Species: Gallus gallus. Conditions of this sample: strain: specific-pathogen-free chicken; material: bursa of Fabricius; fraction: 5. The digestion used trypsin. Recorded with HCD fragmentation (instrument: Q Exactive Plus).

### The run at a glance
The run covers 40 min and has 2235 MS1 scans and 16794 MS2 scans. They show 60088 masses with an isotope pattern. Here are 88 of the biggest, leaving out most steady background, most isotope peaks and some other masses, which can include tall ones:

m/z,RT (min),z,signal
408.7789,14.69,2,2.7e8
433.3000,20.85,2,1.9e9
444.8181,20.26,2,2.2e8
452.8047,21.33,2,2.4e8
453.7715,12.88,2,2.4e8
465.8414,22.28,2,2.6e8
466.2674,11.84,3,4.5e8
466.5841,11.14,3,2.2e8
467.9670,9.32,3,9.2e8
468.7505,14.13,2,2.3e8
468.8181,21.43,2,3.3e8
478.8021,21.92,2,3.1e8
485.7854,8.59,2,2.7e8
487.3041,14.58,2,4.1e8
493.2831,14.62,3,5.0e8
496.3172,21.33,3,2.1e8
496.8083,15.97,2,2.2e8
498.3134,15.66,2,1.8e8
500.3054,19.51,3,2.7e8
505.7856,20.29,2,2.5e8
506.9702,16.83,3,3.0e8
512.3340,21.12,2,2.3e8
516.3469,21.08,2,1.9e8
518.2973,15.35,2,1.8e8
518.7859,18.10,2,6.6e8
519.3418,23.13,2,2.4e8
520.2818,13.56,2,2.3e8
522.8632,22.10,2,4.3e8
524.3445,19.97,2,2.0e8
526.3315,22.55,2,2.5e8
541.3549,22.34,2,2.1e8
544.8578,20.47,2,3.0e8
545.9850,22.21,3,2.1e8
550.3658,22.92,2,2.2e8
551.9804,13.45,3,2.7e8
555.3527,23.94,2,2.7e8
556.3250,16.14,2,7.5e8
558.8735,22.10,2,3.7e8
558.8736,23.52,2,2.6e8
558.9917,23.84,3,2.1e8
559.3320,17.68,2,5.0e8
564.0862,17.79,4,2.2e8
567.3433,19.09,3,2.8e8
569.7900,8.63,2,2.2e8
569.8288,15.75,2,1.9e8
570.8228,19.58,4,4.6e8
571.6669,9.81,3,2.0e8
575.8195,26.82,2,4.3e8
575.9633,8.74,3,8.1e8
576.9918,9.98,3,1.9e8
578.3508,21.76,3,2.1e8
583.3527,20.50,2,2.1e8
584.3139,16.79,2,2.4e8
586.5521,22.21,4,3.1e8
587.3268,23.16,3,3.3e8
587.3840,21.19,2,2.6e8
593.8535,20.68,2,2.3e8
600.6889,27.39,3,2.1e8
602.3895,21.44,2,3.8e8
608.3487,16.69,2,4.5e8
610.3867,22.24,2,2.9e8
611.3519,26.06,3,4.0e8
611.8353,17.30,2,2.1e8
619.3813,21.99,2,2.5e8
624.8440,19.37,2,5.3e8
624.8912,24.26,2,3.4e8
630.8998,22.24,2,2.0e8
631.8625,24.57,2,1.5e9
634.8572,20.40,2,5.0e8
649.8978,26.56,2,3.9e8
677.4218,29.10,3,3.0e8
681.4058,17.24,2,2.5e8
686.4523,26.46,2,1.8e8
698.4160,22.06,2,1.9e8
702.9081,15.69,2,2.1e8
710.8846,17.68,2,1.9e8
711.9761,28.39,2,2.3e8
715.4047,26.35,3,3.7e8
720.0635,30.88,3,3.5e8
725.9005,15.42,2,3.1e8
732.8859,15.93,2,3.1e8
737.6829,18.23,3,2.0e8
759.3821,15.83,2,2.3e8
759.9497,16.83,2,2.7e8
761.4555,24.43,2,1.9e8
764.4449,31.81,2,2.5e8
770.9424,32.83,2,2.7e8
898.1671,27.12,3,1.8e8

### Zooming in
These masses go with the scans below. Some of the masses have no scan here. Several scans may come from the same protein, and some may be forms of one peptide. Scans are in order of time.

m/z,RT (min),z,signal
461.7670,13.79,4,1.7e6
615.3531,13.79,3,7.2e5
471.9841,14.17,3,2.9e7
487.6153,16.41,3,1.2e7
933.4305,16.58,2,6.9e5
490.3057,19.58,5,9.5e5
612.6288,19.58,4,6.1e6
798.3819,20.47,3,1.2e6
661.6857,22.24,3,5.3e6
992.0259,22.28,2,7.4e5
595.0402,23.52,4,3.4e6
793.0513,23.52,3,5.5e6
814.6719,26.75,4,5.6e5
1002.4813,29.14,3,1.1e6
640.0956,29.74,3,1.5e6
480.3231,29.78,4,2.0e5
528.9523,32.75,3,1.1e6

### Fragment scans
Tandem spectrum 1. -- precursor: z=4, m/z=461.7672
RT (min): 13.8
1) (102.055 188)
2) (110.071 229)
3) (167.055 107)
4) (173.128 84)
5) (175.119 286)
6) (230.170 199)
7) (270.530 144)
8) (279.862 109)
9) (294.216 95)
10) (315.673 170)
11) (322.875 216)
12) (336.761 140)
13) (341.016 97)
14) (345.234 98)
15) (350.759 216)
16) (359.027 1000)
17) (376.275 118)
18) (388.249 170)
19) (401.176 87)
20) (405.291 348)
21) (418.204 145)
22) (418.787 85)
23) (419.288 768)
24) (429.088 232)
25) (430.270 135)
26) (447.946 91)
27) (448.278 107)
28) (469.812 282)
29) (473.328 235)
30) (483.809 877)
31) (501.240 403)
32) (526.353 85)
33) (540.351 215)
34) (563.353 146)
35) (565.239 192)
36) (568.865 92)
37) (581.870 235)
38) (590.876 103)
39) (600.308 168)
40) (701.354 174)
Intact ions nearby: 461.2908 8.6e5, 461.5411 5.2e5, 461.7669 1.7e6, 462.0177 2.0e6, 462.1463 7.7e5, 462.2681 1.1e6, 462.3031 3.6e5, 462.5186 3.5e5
Likeliest peptide: (+229.16)-K(+229.16)LHELTVM(+15.99)QDR
Probability: 0.99
Protein: Kinesin-like protein (KIF5B, E1C3A1)
Peak identities: 102.055: immonium E | 110.071: immonium H | 175.119: y1 | 230.170: cleaved tag | 279.862: b3 3+ | 294.216: b1 2+ | 322.875: b4 3+ | 350.759: b2 2+ | 401.176: y3-NH3 | 418.204: y3 | 419.288: b3 2+ | 483.809: b4 2+ | 501.240: y4-CH4SO | 540.351: b5 2+ | 565.239: y4 | 581.870: b6-H2O 2+ | 590.876: b6 2+ | 600.308: y5-CH4SO | 701.354: y6-CH4SO

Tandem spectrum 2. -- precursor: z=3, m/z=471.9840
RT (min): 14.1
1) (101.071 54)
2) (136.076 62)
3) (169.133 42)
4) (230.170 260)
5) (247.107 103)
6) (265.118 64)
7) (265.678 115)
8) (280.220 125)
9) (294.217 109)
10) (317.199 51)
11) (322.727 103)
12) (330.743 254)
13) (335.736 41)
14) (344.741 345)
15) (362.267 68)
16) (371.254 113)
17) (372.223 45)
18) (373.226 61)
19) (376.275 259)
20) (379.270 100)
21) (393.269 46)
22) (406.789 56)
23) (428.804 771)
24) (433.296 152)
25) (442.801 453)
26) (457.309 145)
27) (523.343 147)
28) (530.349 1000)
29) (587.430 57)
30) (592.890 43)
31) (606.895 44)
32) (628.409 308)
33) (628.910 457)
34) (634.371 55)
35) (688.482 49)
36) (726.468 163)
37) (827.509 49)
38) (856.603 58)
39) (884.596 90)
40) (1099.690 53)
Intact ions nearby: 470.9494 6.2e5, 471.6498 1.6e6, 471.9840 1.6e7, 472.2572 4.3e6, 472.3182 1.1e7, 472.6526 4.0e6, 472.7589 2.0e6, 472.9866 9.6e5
Likeliest peptide: (+229.16)-K(+229.16)TPVPGK(+229.16)
Probability: 0.99
Protein: Ras-related protein Rap-1b (RAP1B, Q5ZHX1)
Peak identities: 230.170: cleaved tag | 265.678: y3 2+ | 294.217: b1 2+ | 335.736: b2-H2O 2+ | 344.741: b2 2+ | 376.275: y1 | 393.269: b3 2+ | 433.296: y2 | 442.801: b4 2+ | 530.349: y3 | 587.430: b1 | 726.468: y5 | 827.509: y6 | 856.603: a4 | 884.596: b4

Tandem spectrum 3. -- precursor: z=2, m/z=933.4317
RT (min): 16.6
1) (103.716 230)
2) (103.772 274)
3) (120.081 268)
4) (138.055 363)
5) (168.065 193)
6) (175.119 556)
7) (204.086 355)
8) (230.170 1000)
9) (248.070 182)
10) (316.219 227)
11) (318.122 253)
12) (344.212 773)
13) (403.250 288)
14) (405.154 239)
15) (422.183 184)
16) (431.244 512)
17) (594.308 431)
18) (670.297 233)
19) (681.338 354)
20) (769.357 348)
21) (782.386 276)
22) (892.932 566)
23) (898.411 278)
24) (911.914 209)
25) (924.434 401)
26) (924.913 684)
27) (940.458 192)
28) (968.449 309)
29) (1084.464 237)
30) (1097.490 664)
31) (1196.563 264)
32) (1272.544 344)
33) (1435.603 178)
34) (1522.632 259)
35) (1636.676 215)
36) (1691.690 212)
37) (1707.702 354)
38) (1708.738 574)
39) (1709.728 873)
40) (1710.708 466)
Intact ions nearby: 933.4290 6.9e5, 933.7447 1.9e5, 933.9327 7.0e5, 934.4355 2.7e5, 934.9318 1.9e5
Likeliest peptide: (+229.16)-NSYSTGEEVTFSC(+57.02)R
Probability: 0.99
Protein: Inducible T-cell costimulator ligand (ICOSLG, A0A8V0YFU2)
Peak identities: 120.081: immonium F | 175.119: y1 | 230.170: cleaved tag | 248.070: SC(+57.02) internal | 316.219: a1 | 318.122: y2-NH3 | 344.212: b1 | 403.250: a2 | 405.154: y3-NH3 | 422.183: y3 | 431.244: b2 | 594.308: b3 | 670.297: y5 | 681.338: b4 | 769.357: y6 | 782.386: b5 | 898.411: y7 | 924.434: p-H2O 2+ | 924.913: p-NH3 2+ | 940.458: a7 | 968.449: b7 | 1084.464: y9 | 1097.490: b8 | 1196.563: b9 | 1272.544: y11 | 1435.603: y12 | 1522.632: y13

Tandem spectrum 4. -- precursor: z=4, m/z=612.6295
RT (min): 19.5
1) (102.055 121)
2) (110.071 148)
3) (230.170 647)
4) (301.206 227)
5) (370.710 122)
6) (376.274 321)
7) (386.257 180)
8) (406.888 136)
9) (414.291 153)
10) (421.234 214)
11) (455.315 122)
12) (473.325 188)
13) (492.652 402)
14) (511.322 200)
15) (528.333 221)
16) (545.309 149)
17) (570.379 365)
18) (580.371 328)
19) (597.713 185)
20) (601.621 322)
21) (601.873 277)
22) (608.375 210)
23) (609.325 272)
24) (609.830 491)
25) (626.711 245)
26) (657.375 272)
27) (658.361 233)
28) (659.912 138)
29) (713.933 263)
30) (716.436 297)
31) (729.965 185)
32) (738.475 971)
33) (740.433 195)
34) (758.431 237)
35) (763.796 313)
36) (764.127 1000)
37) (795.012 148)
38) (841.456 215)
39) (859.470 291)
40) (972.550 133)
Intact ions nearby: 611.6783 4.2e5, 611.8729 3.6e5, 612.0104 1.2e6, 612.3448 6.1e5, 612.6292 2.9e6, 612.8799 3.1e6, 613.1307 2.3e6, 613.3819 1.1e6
Likeliest peptide: (+229.16)-ALNETTLPK(+229.16)PTPRPPK(+229.16)
Probability: 0.99
Protein: Double-stranded RNA-binding protein Staufen homolog 2 (STAU2, A0A8V0XED3)
Peak identities: 102.055: immonium E | 230.170: cleaved tag | 301.206: b1 | 376.274: y1 | 414.291: b2 | 455.315: y2-H2O | 473.325: y2 | 492.652: y9 3+ | 511.322: y7 2+ | 528.333: b3 | 570.379: y3 | 597.713: y12 3+ | 608.375: p-NH3 4+ | 626.711: b13 3+ | 657.375: b4 | 713.933: b9 2+ | 716.436: y15 3+ | 729.965: y9-NH3 2+ | 738.475: y9 2+ | 758.431: b5 | 795.012: y10 2+ | 841.456: b6-H2O | 859.470: b6 | 972.550: b7

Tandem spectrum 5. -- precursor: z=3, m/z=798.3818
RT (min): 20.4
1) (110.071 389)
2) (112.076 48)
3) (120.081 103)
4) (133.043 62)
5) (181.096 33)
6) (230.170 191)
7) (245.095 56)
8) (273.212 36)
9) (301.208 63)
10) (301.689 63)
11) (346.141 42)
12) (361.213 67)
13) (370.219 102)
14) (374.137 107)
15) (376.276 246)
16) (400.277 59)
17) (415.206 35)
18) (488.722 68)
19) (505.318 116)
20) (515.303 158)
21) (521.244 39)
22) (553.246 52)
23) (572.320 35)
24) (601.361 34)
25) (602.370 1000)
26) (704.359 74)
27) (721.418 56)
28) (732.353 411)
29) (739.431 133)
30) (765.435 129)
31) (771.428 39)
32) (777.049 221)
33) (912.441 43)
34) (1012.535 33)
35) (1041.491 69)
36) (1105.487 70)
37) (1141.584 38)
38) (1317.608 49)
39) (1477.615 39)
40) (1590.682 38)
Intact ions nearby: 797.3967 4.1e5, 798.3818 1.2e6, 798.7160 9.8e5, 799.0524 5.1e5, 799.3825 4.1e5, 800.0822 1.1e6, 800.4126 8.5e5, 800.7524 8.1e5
Likeliest peptide: (+229.16)-AVDGC(+57.02)PM(+15.99)EFEC(+57.02)IHPEK(+229.16)
Probability: 0.99
Protein: Copine-3 (CPNE1, A0A8V0ZZN9)
Peak identities: 110.071: immonium H | 120.081: immonium F | 133.043: immonium C(cam) | 230.170: cleaved tag | 245.095: PM(+15.99) internal | 273.212: a1 | 301.208: b1 | 301.689: y3 2+ | 361.213: y4-H2O 2+ | 370.219: y4 2+ | 374.137: PM(+15.99)E internal | 376.276: y1 | 400.277: b2 | 505.318: y2 | 515.303: b3 | 572.320: b4 | 602.370: y3 | 704.359: a5 | 721.418: y4-H2O | 732.353: b5 | 739.431: y4 | 777.049: p-CH4SO 3+ | 912.441: b7-CH4SO | 1041.491: b8-CH4SO | 1105.487: b8 | 1141.584: y7

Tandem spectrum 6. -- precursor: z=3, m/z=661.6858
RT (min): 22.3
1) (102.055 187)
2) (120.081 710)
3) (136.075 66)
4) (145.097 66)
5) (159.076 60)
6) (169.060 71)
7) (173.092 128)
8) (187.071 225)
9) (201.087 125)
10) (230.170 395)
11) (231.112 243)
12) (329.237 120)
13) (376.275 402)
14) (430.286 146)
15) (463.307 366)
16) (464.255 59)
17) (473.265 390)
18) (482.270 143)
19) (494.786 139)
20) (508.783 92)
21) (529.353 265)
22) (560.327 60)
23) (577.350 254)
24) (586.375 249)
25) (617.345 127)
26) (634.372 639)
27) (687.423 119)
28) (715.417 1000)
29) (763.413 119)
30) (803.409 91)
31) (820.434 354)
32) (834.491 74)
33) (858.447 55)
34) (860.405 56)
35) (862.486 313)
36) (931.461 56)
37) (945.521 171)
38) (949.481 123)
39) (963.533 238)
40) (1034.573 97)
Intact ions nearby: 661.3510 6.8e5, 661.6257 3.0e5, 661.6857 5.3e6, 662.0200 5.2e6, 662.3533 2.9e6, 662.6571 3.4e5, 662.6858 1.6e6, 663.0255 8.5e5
Likeliest peptide: (+229.16)-VTVGEFTAEGEGNSK(+229.16)
Probability: 0.99
Protein: Double-stranded RNA-binding protein Staufen homolog 2 (STAU2, A0A8V0XED3)
Peak identities: 102.055: immonium E | 120.081: immonium F | 145.097: TA-CO internal | 159.076: GE-CO internal | 169.060: GE-H2O internal | 173.092: TA internal | 187.071: GE internal | 201.087: AE internal | 230.170: cleaved tag | 329.237: b1 | 376.275: y1 | 430.286: b2 | 463.307: y2 | 529.353: b3 | 560.327: y3-NH3 | 577.350: y3 | 586.375: b4 | 617.345: y4-NH3 | 634.372: y4 | 687.423: a5 | 715.417: b5 | 763.413: y5 | 803.409: y6-NH3 | 820.434: y6 | 834.491: a6 | 862.486: b6 | 931.461: y7-H2O | 945.521: b7-H2O | 949.481: y7 | 963.533: b7 | 1034.573: b8

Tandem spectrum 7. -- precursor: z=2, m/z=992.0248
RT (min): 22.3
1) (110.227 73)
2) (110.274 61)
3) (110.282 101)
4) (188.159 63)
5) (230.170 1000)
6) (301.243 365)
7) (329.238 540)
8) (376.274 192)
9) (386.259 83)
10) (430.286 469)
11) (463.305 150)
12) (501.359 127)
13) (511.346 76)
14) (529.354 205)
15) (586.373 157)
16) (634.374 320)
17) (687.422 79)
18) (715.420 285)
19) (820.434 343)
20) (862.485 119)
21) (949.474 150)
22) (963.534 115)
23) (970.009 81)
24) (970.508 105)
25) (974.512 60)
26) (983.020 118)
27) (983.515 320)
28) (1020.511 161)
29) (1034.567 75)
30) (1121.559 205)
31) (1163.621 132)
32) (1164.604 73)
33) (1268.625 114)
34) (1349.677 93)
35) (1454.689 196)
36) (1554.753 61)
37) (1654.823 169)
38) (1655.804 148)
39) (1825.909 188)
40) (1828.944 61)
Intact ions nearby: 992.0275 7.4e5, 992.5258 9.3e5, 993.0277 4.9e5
The same neutral mass as scan 6, in a different charge state and at about the same time. Recurring here: that scan's b6, b7, b8, y1, y2, y4, y6 and y7.
Likeliest peptide: (+229.16)-VTVGEFTAEGEGNSK(+229.16)
Probability: 0.99
Protein: Double-stranded RNA-binding protein Staufen homolog 2 (STAU2, A0A8V0XED3)
Peak identities: 230.170: cleaved tag | 301.243: a1 | 329.238: b1 | 376.274: y1 | 430.286: b2 | 463.305: y2 | 501.359: a3 | 511.346: b3-H2O | 529.354: b3 | 586.373: b4 | 634.374: y4 | 687.422: a5 | 715.420: b5 | 820.434: y6 | 862.485: b6 | 949.474: y7 | 963.534: b7 | 983.020: p-H2O 2+ | 983.515: p-NH3 2+ | 1020.511: y8 | 1034.567: b8 | 1121.559: y9 | 1163.621: b9 | 1268.625: y10 | 1349.677: b11 | 1454.689: y12 | 1654.823: y14

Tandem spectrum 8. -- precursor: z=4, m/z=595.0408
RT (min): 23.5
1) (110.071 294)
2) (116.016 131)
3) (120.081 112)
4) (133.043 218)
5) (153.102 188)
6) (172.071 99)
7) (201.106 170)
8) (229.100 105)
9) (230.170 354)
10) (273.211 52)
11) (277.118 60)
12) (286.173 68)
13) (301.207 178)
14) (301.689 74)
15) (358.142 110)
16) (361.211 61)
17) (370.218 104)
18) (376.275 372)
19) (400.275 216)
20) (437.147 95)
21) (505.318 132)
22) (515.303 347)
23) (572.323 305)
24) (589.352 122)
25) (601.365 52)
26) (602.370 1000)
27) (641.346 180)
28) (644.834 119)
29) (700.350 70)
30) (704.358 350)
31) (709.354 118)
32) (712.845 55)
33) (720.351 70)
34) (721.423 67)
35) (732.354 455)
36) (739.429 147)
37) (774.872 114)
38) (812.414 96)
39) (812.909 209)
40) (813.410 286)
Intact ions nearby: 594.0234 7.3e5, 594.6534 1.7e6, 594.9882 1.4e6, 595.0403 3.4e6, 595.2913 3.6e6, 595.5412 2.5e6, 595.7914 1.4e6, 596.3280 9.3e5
Compared with scan 5, this peptide measures about 15.99 Da lighter. Shared peaks include scan 5's b4, b5, y1, y2, y3, y3 2+, y4 and y4 2+.
Likeliest peptide: (+229.16)-AVDGC(+57.02)PMEFEC(+57.02)IHPEK(+229.16)
Probability: 0.99
Protein: Copine-3 (CPNE1, A0A8V0ZZN9)
Peak identities: 110.071: immonium H | 120.081: immonium F | 133.043: immonium C(cam) | 201.106: PM-CO internal | 229.100: PM internal | 230.170: cleaved tag | 273.211: a1 | 277.118: EF internal | 301.207: b1 | 301.689: y3 2+ | 358.142: PME internal | 361.211: y4-H2O 2+ | 370.218: y4 2+ | 376.275: y1 | 400.275: b2 | 437.147: FEC(+57.02) internal | 505.318: y2 | 515.303: b3 | 572.323: b4 | 602.370: y3 | 644.834: y8 2+ | 700.350: y9-H2O 2+ | 704.358: a5 | 709.354: y9 2+ | 721.423: y4-H2O | 732.354: b5 | 739.429: y4 | 774.872: y10 2+

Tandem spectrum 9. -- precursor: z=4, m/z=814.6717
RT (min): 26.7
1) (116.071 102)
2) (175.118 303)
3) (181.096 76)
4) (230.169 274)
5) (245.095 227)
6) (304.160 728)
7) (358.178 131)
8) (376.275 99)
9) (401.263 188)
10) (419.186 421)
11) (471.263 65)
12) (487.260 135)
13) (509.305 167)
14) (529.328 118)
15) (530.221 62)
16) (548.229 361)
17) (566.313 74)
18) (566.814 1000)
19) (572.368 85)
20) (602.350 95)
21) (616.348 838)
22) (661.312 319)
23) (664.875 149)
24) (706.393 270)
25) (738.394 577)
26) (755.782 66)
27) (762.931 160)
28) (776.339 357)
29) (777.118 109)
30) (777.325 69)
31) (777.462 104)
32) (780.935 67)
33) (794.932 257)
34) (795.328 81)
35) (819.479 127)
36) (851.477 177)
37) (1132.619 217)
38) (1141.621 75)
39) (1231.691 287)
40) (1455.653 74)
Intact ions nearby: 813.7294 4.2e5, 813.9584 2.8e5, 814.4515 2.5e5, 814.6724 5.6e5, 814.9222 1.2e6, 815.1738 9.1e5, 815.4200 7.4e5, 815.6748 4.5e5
Likeliest peptide: (+229.16)-VK(+229.16)DTDDVPM(+15.99)ILVGNK(+229.16)C(+47.98)DLEDER
Probability: 0.85
Protein: Ras-related protein Rap-1b (RAP1B, Q5ZHX1)
Peak identities: 175.118: y1 | 230.169: cleaved tag | 245.095: PM(+15.99) internal | 304.160: y2 | 358.178: PM(+15.99)I internal | 401.263: b3 2+ | 419.186: y3 | 471.263: PM(+15.99)IL internal | 509.305: b5 2+ | 529.328: GNK(+229.16) internal | 530.221: y4-H2O | 548.229: y4 | 566.814: b6 2+ | 616.348: b7 2+ | 661.312: y5 | 664.875: b8 2+ | 738.394: b9 2+ | 776.339: y6 | 777.118: b15 3+ | 794.932: b10 2+ | 851.477: b11 2+ | 1132.619: b6 | 1231.691: b7 | 1455.653: y10

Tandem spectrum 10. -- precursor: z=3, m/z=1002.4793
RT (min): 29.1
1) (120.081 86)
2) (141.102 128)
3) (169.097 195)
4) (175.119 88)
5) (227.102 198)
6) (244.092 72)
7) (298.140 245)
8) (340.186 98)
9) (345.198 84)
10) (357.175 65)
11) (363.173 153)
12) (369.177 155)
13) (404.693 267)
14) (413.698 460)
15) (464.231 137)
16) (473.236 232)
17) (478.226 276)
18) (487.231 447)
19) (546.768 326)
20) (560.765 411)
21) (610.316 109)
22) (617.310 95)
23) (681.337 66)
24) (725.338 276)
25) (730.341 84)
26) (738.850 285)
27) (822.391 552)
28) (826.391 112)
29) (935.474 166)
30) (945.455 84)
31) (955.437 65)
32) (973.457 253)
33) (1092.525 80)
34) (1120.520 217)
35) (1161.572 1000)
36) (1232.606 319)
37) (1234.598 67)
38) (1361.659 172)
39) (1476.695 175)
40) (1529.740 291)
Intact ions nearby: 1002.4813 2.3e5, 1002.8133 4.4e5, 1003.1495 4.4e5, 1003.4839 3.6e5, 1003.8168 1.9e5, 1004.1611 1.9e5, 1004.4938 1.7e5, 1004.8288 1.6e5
Likeliest peptide: (+229.16)-DQHDTFFLQDPAEAPELPANYMAR
Probability: 0.99
Protein: Phenylalanine--tRNA ligase alpha subunit (FARSA, Q5ZJQ2)
Peak identities: 120.081: immonium F | 141.102: PA-CO internal | 169.097: PA internal | 175.119: y1 | 227.102: PE internal | 244.092: QD internal | 298.140: PAE internal | 340.186: PEL internal | 345.198: b1 | 357.175: LQD internal | 363.173: b4 2+ | 369.177: PAEA internal | 404.693: b5-H2O 2+ | 413.698: b5 2+ | 478.226: b6-H2O 2+ | 487.231: b6 2+ | 560.765: b7 2+ | 610.316: b3 | 617.310: b8 2+ | 681.337: b9 2+ | 725.338: b4 | 730.341: b10-NH3 2+ | 738.850: b10 2+ | 822.391: y7 | 826.391: b5 | 935.474: y8 | 945.455: a6 | 955.437: b6-H2O | 973.457: b6 | 1092.525: b17 2+ | 1120.520: b7 | 1161.572: y10 | 1232.606: y11 | 1361.659: b9 | 1476.695: b10 | 1529.740: y14

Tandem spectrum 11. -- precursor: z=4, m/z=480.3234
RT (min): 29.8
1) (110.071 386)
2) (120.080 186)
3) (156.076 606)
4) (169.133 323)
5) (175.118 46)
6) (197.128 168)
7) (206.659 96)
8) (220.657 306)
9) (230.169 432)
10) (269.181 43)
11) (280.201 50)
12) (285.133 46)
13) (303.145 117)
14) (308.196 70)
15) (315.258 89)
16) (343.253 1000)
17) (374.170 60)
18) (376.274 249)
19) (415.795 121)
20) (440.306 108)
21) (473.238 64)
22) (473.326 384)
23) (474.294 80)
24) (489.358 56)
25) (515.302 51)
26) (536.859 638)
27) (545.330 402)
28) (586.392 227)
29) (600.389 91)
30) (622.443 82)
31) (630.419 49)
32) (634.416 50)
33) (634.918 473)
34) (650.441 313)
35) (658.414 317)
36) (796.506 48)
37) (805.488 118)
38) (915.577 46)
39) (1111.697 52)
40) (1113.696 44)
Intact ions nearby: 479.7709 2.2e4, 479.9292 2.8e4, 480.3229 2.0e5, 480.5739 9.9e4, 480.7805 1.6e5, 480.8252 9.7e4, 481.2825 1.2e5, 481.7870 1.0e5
Likeliest peptide: (+229.16)-LPPLPVIEK(+229.16)PK(+229.16)
Probability: 0.99
Protein: Double-stranded RNA-binding protein Staufen homolog 2 (STAU2, A0A8V0XED3)
Peak identities: 169.133: PV-CO internal | 197.128: PV internal | 230.169: cleaved tag | 308.196: PPL internal | 315.258: a1 | 343.253: b1 | 376.274: y1 | 415.795: y3 2+ | 440.306: b2 | 473.326: y2 | 536.859: y5 2+ | 586.392: y6 2+ | 600.389: IEK(+229.16) internal | 622.443: a4 | 634.918: y7 2+ | 650.441: b4 | 796.506: PVIEK(+229.16) internal

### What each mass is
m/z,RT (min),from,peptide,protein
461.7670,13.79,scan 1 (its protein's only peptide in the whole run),(+229.16)-K(+229.16)LHELTVM(+15.99)QDR,KIF5B (rests on one peptide)
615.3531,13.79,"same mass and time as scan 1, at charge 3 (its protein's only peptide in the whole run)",(+229.16)-K(+229.16)LHELTVM(+15.99)QDR,KIF5B (rests on one peptide)
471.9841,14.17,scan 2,(+229.16)-K(+229.16)TPVPGK(+229.16),RAP1B
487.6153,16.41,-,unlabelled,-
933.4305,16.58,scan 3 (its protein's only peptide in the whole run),(+229.16)-NSYSTGEEVTFSC(+57.02)R,ICOSLG (rests on one peptide)
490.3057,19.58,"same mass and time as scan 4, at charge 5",(+229.16)-ALNETTLPK(+229.16)PTPRPPK(+229.16),STAU2
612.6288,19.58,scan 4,(+229.16)-ALNETTLPK(+229.16)PTPRPPK(+229.16),STAU2
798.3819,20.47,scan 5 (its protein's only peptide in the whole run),(+229.16)-AVDGC(+57.02)PM(+15.99)EFEC(+57.02)IHPEK(+229.16),CPNE1 (rests on one peptide)
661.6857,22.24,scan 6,(+229.16)-VTVGEFTAEGEGNSK(+229.16),STAU2
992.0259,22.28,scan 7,(+229.16)-VTVGEFTAEGEGNSK(+229.16),STAU2
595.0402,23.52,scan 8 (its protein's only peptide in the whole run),(+229.16)-AVDGC(+57.02)PMEFEC(+57.02)IHPEK(+229.16),CPNE1 (rests on one peptide)
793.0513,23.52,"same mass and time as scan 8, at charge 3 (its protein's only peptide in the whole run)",(+229.16)-AVDGC(+57.02)PMEFEC(+57.02)IHPEK(+229.16),CPNE1 (rests on one peptide)
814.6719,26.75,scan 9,(+229.16)-VK(+229.16)DTDDVPM(+15.99)ILVGNK(+229.16)C(+47.98)DLEDER,RAP1B
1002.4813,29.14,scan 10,(+229.16)-DQHDTFFLQDPAEAPELPANYMAR,FARSA
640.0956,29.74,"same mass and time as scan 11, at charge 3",(+229.16)-LPPLPVIEK(+229.16)PK(+229.16),STAU2
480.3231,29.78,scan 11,(+229.16)-LPPLPVIEK(+229.16)PK(+229.16),STAU2
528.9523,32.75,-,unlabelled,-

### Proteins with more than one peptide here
- Scans 2 and 9: 2 peptides of Ras-related protein Rap-1b (RAP1B, Q5ZHX1). These scans cover residues 103-124 and 168-174 of its 184 residues.
- Scans 4, 6, 7 and 11: 3 peptides of Double-stranded RNA-binding protein Staufen homolog 2 (STAU2, A0A8V0XED3). These scans cover residues 95-110, 269-283 and 301-311 of its 634 residues.